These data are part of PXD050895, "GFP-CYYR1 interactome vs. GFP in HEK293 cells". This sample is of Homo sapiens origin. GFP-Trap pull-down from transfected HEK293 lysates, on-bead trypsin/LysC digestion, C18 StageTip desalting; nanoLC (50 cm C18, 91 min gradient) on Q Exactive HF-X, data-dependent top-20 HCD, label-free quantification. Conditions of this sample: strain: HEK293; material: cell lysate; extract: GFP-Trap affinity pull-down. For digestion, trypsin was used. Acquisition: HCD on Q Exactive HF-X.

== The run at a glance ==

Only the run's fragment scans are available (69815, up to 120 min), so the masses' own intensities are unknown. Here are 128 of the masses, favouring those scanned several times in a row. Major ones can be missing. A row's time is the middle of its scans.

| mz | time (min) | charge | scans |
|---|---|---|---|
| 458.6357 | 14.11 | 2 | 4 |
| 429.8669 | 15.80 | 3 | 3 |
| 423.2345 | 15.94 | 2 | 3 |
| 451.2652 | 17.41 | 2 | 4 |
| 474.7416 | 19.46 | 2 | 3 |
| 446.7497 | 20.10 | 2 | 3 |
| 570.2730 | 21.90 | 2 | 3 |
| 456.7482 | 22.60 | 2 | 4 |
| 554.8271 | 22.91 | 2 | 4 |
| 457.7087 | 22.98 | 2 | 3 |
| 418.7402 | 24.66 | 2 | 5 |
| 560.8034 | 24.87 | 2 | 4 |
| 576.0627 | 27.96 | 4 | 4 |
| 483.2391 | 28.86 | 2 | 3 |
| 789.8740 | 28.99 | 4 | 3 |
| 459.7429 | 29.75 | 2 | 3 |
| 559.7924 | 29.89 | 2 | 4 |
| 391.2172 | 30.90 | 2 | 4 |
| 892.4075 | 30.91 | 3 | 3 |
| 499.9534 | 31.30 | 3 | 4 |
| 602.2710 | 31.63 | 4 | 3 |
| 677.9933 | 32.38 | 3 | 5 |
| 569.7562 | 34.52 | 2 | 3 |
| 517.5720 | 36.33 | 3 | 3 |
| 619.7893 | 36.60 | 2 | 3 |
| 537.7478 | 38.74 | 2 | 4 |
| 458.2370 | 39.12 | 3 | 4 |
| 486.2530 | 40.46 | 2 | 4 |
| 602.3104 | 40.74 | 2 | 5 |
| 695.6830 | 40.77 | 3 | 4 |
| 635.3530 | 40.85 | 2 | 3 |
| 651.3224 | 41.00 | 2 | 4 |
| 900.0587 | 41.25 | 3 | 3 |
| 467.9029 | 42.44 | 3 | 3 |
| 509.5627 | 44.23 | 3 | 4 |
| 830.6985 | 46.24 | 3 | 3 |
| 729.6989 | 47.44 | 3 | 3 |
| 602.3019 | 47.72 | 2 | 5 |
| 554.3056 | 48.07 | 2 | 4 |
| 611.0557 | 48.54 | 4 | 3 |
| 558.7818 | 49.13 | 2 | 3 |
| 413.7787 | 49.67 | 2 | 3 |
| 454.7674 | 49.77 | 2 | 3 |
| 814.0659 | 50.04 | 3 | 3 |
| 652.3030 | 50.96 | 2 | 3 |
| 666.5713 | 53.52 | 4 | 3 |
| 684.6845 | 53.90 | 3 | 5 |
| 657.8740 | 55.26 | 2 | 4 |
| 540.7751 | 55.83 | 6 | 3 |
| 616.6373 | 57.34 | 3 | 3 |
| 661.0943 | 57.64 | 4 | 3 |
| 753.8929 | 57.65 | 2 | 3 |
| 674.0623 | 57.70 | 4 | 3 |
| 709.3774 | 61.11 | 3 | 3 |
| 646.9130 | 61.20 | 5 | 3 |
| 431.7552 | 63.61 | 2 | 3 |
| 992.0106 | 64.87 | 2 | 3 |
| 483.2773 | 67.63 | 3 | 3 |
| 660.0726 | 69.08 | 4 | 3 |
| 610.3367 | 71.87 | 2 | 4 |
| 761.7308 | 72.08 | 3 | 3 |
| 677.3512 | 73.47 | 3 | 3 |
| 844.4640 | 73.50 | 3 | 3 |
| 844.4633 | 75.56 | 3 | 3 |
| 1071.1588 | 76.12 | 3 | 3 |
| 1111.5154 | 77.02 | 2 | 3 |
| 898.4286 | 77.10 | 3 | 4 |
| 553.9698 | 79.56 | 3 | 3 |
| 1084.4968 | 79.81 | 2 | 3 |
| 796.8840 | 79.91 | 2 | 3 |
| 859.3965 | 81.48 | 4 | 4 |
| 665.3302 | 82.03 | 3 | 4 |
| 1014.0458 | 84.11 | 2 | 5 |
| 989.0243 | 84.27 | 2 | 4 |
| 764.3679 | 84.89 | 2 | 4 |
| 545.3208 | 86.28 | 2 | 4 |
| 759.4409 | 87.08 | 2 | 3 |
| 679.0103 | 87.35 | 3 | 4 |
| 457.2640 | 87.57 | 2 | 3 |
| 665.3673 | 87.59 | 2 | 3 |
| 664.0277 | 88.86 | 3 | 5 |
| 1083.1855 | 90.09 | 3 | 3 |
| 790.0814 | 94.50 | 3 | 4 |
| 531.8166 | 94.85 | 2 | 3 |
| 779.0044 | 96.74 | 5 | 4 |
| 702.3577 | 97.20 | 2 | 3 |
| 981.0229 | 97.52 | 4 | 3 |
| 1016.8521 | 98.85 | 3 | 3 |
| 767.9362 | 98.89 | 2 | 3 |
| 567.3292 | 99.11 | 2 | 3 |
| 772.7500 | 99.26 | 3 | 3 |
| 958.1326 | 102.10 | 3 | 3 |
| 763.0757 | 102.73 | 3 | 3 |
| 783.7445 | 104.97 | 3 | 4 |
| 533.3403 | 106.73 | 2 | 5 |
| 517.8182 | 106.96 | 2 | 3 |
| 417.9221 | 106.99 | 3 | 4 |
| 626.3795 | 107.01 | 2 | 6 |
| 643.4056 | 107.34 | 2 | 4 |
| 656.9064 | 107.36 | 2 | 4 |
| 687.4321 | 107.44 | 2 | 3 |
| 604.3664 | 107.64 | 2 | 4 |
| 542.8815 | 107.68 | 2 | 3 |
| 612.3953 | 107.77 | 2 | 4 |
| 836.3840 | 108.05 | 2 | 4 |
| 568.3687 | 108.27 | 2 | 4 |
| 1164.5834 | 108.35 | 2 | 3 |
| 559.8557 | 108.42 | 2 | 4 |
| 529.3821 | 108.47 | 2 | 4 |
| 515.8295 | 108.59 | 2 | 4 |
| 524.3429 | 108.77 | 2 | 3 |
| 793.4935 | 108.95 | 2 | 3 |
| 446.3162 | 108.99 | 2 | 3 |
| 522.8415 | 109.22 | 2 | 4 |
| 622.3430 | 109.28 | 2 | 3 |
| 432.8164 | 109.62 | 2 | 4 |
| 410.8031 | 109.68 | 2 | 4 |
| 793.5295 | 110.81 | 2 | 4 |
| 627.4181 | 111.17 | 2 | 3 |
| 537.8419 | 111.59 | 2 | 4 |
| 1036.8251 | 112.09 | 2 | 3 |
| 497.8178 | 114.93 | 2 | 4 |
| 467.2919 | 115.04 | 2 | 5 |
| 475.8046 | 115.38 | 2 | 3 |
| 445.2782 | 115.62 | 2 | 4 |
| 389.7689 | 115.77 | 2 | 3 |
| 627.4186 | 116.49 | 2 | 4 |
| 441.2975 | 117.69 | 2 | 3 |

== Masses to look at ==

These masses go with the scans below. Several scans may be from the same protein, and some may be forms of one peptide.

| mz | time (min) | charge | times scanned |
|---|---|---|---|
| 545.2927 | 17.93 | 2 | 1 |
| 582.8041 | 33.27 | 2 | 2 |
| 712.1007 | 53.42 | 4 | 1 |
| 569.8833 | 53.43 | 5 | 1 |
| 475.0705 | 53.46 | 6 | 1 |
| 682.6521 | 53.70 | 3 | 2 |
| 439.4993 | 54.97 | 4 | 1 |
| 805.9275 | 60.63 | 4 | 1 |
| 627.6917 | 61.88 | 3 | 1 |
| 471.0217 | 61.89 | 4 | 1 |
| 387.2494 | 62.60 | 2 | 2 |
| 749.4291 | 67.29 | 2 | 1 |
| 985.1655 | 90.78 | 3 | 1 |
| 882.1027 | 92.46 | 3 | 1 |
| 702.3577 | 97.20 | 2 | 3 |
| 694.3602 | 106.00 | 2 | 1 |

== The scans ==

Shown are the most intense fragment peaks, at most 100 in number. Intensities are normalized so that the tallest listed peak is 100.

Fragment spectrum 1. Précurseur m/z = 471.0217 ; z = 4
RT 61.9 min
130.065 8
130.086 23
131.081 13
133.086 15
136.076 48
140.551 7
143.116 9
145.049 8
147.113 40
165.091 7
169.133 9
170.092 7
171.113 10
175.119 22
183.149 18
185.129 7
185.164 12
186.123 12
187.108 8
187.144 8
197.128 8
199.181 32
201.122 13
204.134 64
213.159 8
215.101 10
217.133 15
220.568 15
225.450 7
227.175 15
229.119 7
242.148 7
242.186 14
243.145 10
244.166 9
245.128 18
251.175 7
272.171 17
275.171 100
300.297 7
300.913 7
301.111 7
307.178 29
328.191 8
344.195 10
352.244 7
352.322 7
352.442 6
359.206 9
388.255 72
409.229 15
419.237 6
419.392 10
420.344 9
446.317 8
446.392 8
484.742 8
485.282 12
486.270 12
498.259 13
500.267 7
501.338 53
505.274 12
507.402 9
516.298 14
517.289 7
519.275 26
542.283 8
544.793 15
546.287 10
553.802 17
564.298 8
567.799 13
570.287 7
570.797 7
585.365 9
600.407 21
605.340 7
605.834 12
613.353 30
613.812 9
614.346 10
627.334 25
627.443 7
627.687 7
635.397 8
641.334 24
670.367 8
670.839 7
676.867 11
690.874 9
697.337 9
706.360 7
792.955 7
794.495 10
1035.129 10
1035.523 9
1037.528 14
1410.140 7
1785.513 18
Annotation: y1 (147.11), y2 (204.13), y3 (275.17), y4 (388.26), y5 (501.34), y5++ (251.18), y6 (600.41), y13+++ (485.28), b2 (242.19), b7++ (409.23), b9 (1037.53), b9++ (519.28), b10++ (567.80), b11++ (641.33), b12++ (690.87), y1-NH3 (130.09), y2-H2O (186.12), y2-NH3 (187.11), precursor+++ (627.69), IAG internal (242.15), PFV internal (344.20), imm(Y) (136.08)
ID: LKDANKFGYPFVIIAGK [0.99]

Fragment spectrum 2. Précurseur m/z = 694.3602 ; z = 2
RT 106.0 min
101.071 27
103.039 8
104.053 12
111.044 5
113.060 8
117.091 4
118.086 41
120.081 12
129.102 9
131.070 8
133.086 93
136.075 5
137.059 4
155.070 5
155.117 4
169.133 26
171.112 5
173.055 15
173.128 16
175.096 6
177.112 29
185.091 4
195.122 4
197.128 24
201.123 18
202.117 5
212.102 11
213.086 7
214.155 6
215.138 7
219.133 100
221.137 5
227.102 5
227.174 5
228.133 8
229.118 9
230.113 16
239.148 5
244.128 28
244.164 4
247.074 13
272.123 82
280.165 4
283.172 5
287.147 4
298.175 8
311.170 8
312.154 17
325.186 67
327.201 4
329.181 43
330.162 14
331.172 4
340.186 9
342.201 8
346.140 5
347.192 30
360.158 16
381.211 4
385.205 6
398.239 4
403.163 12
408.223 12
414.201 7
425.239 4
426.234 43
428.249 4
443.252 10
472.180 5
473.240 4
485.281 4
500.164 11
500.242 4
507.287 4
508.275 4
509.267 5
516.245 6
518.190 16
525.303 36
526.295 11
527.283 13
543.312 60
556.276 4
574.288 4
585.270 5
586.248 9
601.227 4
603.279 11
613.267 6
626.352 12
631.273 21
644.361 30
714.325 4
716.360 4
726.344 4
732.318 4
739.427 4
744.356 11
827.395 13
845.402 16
Annotation: y1 (118.09), y2 (219.13), y3 (347.19), y5 (543.31), y6 (644.36), b2 (173.06), b3 (272.12), b4 (403.16), b5 (518.19), b6 (631.27), b7 (744.36), b8 (845.40), y2-H2O (201.12), y3-H2O (329.18), y3-NH3 (330.16), y4-H2O (428.25), y5-H2O (525.30), y6-H2O (626.35), y7-H2O (739.43), b6-H2O (613.27), b7-H2O (726.34), b8-H2O (827.40), a3 (244.13), a6 (603.28), a7 (716.36), PV-CO internal (169.13), PV internal (197.13), QT-CO internal (202.12), QT-H2O internal (212.10), LT internal (215.14), LL internal (227.17), VQ internal (228.13), DL internal (229.12), QT internal (230.11), MD internal (247.07), TPV-H2O internal (280.17), TPV internal (298.18), PVQ internal (325.19), DLL internal (342.20), VMD internal (346.14), MDL internal (360.16), TPVQ internal (426.23), DLLT internal (443.25), MDLL internal (473.24), imm(Q) (101.07), imm(M) (104.05)
ID: DGVMDLLTPVQTV [0.99]

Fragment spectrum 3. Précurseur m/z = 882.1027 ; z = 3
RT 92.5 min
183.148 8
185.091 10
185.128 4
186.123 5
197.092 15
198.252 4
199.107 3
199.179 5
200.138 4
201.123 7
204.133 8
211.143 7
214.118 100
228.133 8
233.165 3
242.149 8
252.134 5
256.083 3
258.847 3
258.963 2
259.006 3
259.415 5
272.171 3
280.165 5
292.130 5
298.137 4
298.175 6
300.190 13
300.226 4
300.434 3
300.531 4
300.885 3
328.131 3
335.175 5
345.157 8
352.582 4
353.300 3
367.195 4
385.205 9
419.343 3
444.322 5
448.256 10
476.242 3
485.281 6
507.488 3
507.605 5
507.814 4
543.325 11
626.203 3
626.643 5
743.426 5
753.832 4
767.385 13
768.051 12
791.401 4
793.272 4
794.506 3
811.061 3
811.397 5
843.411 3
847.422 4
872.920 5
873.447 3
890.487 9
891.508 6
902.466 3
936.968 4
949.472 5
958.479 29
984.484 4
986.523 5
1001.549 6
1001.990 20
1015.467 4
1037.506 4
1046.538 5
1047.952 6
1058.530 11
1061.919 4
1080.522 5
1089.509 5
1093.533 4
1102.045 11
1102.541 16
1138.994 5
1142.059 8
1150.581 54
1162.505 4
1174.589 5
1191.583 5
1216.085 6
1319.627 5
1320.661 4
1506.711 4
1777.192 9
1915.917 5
Annotation: y2 (204.13), y3 (335.18), y4 (448.26), y10 (1191.58), y11 (1319.63), y16 (1915.92), y16++ (958.48), y17++ (1001.99), y18++ (1058.53), y19++ (1102.05), y20++ (1150.58), y20+++ (767.39), y21++ (1216.09), y21+++ (811.06), b2 (214.12), b3 (345.16), y9-H2O (1102.54), y16-H2O++ (949.47), y19-NH3++ (1093.53), y20-NH3++ (1142.06), b2-NH3 (197.09), b3-NH3 (328.13), b14-H2O (1506.71), a2 (186.12), PS internal (185.09), SL internal (201.12), PSL-H2O internal (280.17), PAE internal (298.14), PSL internal (298.18), PSLS internal (385.21), y21+++ M+1 (811.40)
ID: VNMPSLSPAELWQATNRWDLMGK [0.99]

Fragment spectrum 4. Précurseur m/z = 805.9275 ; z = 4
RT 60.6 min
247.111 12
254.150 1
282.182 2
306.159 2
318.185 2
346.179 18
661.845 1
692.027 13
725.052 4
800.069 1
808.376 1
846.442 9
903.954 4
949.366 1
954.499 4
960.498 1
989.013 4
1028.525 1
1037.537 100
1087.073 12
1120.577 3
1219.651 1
Annotation: y2 (306.16), y7 (949.37), y15++ (808.38)
ID: TN[Deamidated]TVKVPKPIKVLDAPGGGSVLVMEHMDMR [0.40]; or other [0.60]

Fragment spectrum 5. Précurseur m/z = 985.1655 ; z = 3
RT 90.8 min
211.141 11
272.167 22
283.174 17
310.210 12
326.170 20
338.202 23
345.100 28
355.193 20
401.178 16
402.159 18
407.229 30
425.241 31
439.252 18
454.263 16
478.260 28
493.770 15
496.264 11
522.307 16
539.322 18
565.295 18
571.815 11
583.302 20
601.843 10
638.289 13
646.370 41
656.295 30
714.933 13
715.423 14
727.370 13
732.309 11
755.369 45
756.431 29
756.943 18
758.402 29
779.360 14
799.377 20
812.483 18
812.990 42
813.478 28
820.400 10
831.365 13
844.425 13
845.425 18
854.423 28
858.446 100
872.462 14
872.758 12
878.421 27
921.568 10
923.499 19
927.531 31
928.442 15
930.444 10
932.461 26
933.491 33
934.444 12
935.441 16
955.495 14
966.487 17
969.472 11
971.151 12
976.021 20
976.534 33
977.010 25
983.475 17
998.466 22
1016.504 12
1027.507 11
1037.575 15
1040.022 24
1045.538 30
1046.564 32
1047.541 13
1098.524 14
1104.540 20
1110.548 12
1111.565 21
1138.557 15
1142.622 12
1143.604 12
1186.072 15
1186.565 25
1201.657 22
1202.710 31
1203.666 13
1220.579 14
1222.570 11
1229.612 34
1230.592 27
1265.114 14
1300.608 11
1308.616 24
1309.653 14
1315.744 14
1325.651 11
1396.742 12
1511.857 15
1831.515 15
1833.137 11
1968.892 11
Annotation: y5 (646.37), y7 (858.45), y8++ (493.77), y10 (1142.62), y10++ (571.82), y16++ (966.49), y17++ (1040.02), y18++ (1104.54), y19++ (1186.07), y20++ (1229.61), y21++ (1265.11), y22++ (1308.62), y22+++ (872.76), b3 (338.20), b4 (425.24), b5 (496.26), b6 (583.30), y20-H2O++ (1220.58), b4-H2O (407.23), b5-H2O (478.26), b6-H2O (565.30), a3 (310.21), y19++ M+1 (1186.57)
ID: [Gln->pyro-Glu]-QLLSASYEFQREFTQGVKPDWTIAR [0.90]

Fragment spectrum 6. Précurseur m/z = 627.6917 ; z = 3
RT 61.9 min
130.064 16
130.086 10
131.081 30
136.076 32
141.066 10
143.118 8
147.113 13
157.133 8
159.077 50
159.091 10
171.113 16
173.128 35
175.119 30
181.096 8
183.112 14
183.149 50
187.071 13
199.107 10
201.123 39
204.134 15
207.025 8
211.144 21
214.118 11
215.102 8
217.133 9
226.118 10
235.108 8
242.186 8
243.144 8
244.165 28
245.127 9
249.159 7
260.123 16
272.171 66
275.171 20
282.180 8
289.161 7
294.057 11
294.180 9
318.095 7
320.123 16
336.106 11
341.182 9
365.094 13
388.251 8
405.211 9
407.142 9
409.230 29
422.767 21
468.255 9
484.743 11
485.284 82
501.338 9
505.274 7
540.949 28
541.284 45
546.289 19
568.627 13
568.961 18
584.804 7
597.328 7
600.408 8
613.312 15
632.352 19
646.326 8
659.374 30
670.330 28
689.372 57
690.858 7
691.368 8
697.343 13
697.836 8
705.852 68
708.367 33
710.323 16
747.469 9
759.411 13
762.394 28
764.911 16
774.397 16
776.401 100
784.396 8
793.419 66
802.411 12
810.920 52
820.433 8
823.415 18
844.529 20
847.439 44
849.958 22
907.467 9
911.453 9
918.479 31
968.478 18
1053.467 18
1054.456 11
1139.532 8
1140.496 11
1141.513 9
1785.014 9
Same neutral mass as scan 1, at another charge and at about the same time. The peaks in common include scan 1's b7++, b12++, y1, y2, y3, y4, y5 and y6.
Annotation: y1 (147.11), y2 (204.13), y3 (275.17), y4 (388.25), y5 (501.34), y6 (600.41), y7 (747.47), y8 (844.53), y8++ (422.77), y15++ (820.43), b2 (242.19), b7++ (409.23), b12++ (690.86), y1-NH3 (130.09), imm(Y) (136.08)
ID: LKDANKFGYPFVIIAGK [0.90]

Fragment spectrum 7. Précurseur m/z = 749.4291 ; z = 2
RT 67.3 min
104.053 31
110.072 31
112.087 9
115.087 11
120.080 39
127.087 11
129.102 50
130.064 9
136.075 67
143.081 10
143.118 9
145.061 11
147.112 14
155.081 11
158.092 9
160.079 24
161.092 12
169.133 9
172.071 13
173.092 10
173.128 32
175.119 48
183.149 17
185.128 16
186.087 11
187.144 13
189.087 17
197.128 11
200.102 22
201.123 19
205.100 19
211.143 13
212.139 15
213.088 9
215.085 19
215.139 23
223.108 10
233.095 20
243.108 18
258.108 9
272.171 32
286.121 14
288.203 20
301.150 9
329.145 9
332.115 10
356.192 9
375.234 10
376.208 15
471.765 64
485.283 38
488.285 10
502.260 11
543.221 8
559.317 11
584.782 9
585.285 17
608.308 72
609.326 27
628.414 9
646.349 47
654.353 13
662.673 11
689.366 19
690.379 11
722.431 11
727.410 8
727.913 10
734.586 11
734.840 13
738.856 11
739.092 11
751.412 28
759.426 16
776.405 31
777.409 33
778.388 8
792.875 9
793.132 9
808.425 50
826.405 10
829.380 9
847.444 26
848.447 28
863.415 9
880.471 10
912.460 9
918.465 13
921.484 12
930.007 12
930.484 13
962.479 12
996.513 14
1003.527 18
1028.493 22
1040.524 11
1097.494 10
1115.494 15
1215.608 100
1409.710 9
Annotation: no assignments
ID: none found

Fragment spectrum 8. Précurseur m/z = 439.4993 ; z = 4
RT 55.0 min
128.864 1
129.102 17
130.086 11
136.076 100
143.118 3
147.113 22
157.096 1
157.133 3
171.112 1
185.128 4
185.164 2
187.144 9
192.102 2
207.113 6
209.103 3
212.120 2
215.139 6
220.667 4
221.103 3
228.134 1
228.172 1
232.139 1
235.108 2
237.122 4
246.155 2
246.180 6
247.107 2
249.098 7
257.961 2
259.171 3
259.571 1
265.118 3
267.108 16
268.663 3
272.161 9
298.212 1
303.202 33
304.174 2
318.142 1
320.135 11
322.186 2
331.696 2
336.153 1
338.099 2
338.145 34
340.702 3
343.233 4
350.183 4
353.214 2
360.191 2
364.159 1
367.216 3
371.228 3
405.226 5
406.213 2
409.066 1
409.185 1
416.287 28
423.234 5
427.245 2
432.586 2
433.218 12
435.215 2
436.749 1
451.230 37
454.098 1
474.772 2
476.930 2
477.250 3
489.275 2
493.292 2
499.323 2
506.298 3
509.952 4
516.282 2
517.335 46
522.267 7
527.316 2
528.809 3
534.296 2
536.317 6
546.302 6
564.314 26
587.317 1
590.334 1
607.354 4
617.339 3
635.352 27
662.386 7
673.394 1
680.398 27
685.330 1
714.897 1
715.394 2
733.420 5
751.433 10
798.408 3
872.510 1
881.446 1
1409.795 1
Annotation: y2 (232.14), y4 (489.28), y6 (673.39), y8++ (436.75), y9++ (493.29), y10++ (528.81), y13++ (714.90), y13+++ (476.93), y14+++ (509.95), b3 (228.13), b7++ (350.18), y13++ M+1 (715.39)
ID: GGLVDEKALAQALKEGR [0.90]
Likely co-fragmented peptide: EHALLAYTLGVK (3+, m/z 438.92): y1 (147.11), y2 (246.18), b2 (267.11), y3 (303.20), b3 (338.15), y4 (416.29), b4 (451.23), y5 (517.34), b5 (564.31), b6 (635.35), y6 (680.40), y7 (751.43), b7 (798.41)

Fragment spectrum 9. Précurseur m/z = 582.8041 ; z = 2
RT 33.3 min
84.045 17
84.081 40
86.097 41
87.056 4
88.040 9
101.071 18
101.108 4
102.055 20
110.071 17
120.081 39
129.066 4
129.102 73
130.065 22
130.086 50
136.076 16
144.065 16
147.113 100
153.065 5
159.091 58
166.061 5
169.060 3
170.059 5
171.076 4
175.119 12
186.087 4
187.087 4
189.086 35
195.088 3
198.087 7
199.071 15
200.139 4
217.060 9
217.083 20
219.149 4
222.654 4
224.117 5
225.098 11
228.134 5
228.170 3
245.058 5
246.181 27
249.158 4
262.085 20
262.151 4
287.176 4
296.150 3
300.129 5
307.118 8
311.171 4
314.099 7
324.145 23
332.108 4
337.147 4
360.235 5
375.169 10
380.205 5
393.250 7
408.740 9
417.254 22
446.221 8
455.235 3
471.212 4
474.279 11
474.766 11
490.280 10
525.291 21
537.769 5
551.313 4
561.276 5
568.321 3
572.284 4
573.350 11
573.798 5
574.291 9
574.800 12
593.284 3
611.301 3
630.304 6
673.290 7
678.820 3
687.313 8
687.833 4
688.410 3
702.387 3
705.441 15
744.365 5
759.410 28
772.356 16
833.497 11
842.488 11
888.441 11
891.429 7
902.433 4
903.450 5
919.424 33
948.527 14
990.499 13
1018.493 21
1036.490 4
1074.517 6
Annotation: y1 (147.11), y2 (246.18), y3 (393.25), y6 (705.44), y7 (833.50), y7++ (417.25), y8 (948.53), y8++ (474.77), y9++ (525.29), b2 (217.08), b3 (332.11), b6 (673.29), b6++ (337.15), b7 (772.36), b8 (919.42), b9 (1018.49), y1-H2O (129.10), y1-NH3 (130.09), y2-H2O (228.17), y6-NH3 (688.41), y7-NH3++ (408.74), b2-H2O (199.07), b3-H2O (314.10), a1 (88.04), a2 (189.09), a7 (744.37), a8 (891.43), a9 (990.50), precursor-H2O++ (573.80), precursor-NH3++ (574.29), QG internal (186.09), imm(Q-NH3) (84.05), imm(K-NH3) (84.08), imm(Q) (101.07), imm(K) (101.11), imm(F) (120.08)
ID: DTDQGRVFVK [0.99]

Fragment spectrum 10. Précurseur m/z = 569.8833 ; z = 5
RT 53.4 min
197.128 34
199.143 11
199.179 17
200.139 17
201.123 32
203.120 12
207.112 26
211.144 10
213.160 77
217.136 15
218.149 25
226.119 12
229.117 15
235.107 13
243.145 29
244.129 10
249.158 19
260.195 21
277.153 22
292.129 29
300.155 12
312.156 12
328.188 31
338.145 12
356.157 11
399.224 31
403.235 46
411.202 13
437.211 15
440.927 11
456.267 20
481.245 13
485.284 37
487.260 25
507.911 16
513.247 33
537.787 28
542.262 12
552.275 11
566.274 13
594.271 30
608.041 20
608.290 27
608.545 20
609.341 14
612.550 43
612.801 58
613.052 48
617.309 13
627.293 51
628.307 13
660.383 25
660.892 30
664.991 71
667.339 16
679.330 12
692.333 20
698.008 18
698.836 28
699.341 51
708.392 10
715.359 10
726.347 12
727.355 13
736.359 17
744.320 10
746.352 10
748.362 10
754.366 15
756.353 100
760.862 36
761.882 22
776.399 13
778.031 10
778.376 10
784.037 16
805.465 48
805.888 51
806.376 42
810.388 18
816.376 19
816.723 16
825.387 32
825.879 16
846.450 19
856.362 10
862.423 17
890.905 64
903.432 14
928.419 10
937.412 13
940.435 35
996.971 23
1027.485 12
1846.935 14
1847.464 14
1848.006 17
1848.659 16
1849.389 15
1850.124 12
Annotation: y2 (218.15), y12++ (692.33), y13++ (760.86), y14++ (825.39), y15++ (890.91), y15+++ (594.27), y16++ (940.44), y16+++ (627.29), y17++ (996.97), y17+++ (664.99), y18+++ (698.01), y22+++ (784.04), b2 (213.16), b3 (328.19), b4 (399.22), b8 (667.34), b9 (754.37), b22+++ (778.38), y2-H2O (200.14), y2-NH3 (201.12), y14-H2O++ (816.38), b9-H2O (736.36), precursor-H2O^5 (566.27), APG internal (226.12), GSV internal (244.13), LDA internal (300.16), PGGGS internal (356.16)
ID: VLDAPGGGSVLVMEHMDMRHLSSHAAK [0.99]

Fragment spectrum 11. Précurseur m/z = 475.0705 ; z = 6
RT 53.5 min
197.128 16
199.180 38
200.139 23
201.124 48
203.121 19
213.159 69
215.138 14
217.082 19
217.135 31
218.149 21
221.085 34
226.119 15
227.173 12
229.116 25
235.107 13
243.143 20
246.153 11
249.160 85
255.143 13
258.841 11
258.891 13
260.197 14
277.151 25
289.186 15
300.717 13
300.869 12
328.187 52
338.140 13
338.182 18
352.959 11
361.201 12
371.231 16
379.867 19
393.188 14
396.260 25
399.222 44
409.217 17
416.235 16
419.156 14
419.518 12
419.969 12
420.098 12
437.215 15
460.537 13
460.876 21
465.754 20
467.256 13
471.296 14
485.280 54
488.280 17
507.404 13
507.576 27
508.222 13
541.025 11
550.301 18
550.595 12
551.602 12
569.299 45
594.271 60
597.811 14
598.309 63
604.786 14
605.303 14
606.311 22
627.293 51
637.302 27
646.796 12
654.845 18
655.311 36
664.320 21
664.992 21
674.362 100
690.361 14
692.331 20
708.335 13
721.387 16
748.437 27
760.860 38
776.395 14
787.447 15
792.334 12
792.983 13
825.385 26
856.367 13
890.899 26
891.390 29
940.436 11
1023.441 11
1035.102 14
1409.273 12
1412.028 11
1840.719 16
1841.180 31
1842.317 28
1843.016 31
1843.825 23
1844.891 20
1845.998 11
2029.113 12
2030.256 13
Same neutral mass as scan 10, at another charge and at about the same time. Recurring here: scan 10's y12++, y13++, y14++, y15++, y15+++, y16++, y16+++ and y17+++.
Annotation: y2 (218.15), y3 (289.19), y10++ (569.30), y10+++ (379.87), y12++ (692.33), y13++ (760.86), y13+++ (507.58), y14++ (825.39), y14+++ (550.60), y15++ (890.90), y15+++ (594.27), y16++ (940.44), y16+++ (627.29), y17+++ (664.99), b2 (213.16), b3 (328.19), b4 (399.22), y2-H2O (200.14), y2-NH3 (201.12), y4-NH3 (409.22), APG internal (226.12), HLS internal (338.18)
ID: VLDAPGGGSVLVMEHMDMRHLSSHAAK [0.90]

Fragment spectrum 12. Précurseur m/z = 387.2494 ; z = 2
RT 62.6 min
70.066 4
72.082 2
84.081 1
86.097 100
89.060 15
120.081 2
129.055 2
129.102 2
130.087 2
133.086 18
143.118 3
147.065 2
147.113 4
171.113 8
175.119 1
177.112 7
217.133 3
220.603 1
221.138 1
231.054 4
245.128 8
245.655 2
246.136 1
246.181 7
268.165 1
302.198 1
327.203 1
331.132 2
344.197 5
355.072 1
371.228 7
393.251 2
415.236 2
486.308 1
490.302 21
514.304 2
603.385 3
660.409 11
Annotation: y1 (147.11), y2 (246.18), y3 (393.25), y4 (490.30), y4++ (245.66), y5 (603.39), y5++ (302.20), y6 (660.41), b2 (171.11), y1-H2O (129.10), y1-NH3 (130.09), a2 (143.12), PF-CO internal (217.13), PF internal (245.13), GLP internal (268.17), PFV internal (344.20), GLPF internal (415.24), imm(P) (70.07), imm(V) (72.08), imm(K-NH3) (84.08), imm(L/I) (86.10), imm(F) (120.08)
ID: LGLPFVK [0.99]

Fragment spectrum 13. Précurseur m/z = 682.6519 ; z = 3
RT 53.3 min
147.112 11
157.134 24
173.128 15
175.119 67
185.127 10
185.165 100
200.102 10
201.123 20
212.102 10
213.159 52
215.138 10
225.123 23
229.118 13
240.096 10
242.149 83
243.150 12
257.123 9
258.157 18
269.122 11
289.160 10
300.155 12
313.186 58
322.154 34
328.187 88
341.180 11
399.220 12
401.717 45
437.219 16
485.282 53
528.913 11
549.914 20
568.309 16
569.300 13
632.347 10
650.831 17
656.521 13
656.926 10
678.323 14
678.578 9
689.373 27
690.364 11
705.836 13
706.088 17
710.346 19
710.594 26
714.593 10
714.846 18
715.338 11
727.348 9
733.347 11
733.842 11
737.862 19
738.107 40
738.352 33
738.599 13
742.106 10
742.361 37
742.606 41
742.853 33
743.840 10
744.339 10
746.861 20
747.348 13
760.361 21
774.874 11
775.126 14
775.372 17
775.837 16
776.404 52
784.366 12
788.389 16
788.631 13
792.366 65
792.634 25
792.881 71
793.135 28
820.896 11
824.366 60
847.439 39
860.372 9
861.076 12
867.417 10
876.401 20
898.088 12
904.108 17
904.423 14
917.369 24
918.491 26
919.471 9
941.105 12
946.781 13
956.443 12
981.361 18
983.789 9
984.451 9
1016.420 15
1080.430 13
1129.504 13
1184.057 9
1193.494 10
Compared with scan 11, the neutral mass is about 799.45 Da lighter. Shared peaks include that scan's b2, b3 and b4.
Annotation: y1 (175.12), y2 (322.15), y7 (981.36), y8 (1080.43), y9 (1193.49), y14++ (775.84), y15++ (824.37), b2 (213.16), b3 (328.19), b4 (399.22), y2-CH4SO (258.16), y9-CH4SO (1129.50), y14-CH4SO++ (743.84), y15-CH4SO++ (792.37), a2 (185.17), PGG internal (212.10), PGGG internal (269.12), LDA internal (300.16), y14-CH4SO++ M+1 (744.34)
ID: VLDAPGGGSVLVM[Oxidation]EHMDM[Oxidation]R [0.55]; or VLDAPGGGSVLVMEHM[Oxidation]DM[Oxidation]R [0.40]
These differ only in where the modification sits.

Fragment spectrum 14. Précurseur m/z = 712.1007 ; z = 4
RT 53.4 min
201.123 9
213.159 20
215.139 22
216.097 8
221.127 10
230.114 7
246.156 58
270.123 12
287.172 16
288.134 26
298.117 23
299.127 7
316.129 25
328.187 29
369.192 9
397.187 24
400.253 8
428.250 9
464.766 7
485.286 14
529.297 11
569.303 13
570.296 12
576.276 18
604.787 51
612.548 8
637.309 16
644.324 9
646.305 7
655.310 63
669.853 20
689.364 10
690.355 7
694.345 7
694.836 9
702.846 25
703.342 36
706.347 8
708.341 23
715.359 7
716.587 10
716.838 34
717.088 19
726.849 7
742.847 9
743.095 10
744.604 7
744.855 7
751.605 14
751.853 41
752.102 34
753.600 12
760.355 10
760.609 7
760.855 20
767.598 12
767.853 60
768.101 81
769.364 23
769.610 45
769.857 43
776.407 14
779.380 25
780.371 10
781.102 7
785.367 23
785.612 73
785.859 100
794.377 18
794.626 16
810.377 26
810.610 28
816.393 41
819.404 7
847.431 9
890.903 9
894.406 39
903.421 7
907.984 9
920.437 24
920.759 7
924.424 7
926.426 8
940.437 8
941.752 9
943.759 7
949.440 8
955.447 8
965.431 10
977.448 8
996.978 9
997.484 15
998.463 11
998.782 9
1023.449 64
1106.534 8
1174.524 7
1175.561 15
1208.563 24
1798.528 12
Same neutral mass as scan 11, in a different charge state and at about the same time. The peaks in common include scan 11's b2, b3, y10++, y13++, y15++ and y16++.
Annotation: y10++ (569.30), y13++ (760.86), y15++ (890.90), y16++ (940.44), y17++ (996.98), y22++ (1175.56), y23+++ (816.39), b2 (213.16), b3 (328.19), y2-NH3 (201.12), y13-H2O++ (751.85), y17++ M+1 (997.48)
ID: VLDAPGGGSVLVMEHMDMRHLSSHAAK [0.90]

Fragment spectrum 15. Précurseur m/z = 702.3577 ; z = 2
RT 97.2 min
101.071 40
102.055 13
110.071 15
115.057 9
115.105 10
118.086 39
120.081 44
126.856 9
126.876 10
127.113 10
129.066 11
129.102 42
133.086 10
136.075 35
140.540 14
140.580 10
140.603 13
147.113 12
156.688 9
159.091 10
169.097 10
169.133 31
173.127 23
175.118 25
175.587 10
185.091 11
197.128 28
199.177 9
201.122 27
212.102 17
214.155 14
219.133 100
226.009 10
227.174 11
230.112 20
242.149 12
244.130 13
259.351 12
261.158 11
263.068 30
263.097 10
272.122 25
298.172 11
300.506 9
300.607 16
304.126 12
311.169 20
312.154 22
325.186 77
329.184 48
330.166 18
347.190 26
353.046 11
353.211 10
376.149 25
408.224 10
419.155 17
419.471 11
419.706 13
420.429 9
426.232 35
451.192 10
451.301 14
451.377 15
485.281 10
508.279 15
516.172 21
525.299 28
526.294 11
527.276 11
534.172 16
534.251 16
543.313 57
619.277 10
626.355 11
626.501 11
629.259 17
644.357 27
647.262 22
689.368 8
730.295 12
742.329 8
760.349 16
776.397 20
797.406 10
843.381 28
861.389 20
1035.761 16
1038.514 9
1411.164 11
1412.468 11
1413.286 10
Against scan 2, the neutral mass is about 16.00 Da heavier. The peaks in common include scan 2's b3, y1, y2, y3, y5 and y6. Moved by the same mass: scan 2's b4 to 419.16, b6 to 647.26, b7 to 760.35, b8 to 861.39.
Annotation: y1 (118.09), y2 (219.13), y3 (347.19), y5 (543.31), y6 (644.36), b3 (272.12), b4 (419.16), b6 (647.26), b7 (760.35), b8 (861.39), y2-H2O (201.12), y3-H2O (329.18), y3-NH3 (330.17), y5-H2O (525.30), y6-H2O (626.36), b5-H2O (516.17), b6-H2O (629.26), b7-H2O (742.33), b8-H2O (843.38), a3 (244.13), TPV internal (298.17), PVQ internal (325.19), M[Oxidation]DL internal (376.15), TPVQ internal (426.23), imm(Q) (101.07)
ID: DGVM[Oxidation]DLLTPVQTV [0.99]

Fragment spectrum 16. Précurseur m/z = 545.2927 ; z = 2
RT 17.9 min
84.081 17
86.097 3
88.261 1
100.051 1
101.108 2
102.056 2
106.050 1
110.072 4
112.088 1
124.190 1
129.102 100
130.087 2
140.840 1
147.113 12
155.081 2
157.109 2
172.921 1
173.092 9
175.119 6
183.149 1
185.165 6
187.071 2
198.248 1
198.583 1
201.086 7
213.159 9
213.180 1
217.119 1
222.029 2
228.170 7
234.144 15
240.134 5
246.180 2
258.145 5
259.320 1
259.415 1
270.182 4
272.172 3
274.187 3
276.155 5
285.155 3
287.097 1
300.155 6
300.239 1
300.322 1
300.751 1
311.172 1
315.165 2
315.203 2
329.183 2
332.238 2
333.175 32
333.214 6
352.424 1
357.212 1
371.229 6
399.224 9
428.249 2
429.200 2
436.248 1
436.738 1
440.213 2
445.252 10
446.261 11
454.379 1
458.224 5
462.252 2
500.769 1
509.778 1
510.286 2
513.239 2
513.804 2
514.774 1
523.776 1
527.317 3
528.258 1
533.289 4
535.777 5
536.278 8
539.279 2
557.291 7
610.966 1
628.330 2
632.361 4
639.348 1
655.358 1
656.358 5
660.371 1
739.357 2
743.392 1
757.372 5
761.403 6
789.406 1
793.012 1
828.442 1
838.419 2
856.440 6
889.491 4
Annotation: y1 (106.05), y2 (234.14), y3 (333.21), y4 (462.25), y5 (533.29), y6 (632.36), y7 (761.40), y8 (889.49), y8++ (445.25), y9++ (509.78), b2 (201.09), b3 (329.18), b4 (458.22), b5 (557.29), b6 (628.33), b7 (757.37), b8 (856.44), y2-NH3 (217.12), y3-H2O (315.20), y5-H2O++ (258.15), y7-H2O (743.39), y8-H2O++ (436.25), y8-NH3++ (436.74), y9-H2O++ (500.77), b3-H2O (311.17), b4-H2O (440.21), b5-H2O (539.28), b7-H2O (739.36), a2 (173.09), a8 (828.44), EVA internal (300.16), KEV internal (357.21), VAEV internal (399.22), KEVA internal (428.25), EVAE internal (429.20), imm(K-NH3) (84.08), imm(K) (101.11), imm(E) (102.06)
ID: AEKEVAEVKS [0.99]

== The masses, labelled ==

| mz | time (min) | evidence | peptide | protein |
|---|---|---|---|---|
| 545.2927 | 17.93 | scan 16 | AEKEVAEVKS | LETM1 |
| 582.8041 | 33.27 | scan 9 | DTDQGRVFVK | FN3KRP |
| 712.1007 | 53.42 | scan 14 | VLDAPGGGSVLVMEHMDMRHLSSHAAK | FN3KRP |
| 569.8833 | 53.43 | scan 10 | VLDAPGGGSVLVMEHMDMRHLSSHAAK | FN3KRP |
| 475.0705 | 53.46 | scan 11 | VLDAPGGGSVLVMEHMDMRHLSSHAAK | FN3KRP |
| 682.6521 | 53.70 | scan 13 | VLDAPGGGSVLVM[Oxidation]EHMDM[Oxidation]R (site uncertain) | FN3KRP |
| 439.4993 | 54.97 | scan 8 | GGLVDEKALAQALKEGR | CTBP2 (or a close relative) |
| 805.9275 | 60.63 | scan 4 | TN[Deamidated]TVKVPKPIKVLDAPGGGSVLVMEHMDMR (only a guess) | FN3KRP, if the peptide is right |
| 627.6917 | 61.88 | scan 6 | LKDANKFGYPFVIIAGK | PARS2 |
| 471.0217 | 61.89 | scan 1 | LKDANKFGYPFVIIAGK | PARS2 |
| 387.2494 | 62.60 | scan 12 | LGLPFVK | PARS2 |
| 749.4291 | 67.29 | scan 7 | not assigned | - |
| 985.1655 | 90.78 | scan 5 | [Gln->pyro-Glu]-QLLSASYEFQREFTQGVKPDWTIAR | MAIP1 |
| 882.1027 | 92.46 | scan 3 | VNMPSLSPAELWQATNRWDLMGK | PARS2 |
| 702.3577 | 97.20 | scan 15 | DGVM[Oxidation]DLLTPVQTV | PARS2 |
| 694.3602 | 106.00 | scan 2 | DGVMDLLTPVQTV | PARS2 |

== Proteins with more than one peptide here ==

- Scans 1, 2, 3, 6, 12 and 15: 4 peptides of Probable proline--tRNA ligase, mitochondrial (PARS2, Q7L3T8). These scans cover residues 117-139, 237-243, 422-438 and 463-475 of its 475 residues.
- Scans 9, 10, 11, 13 and 14: 3 peptides of Ketosamine-3-kinase (FN3KRP, Q9HA64). These scans cover residues 32-41 and 76-102 of its 309 residues. Scan 4 may belong here too.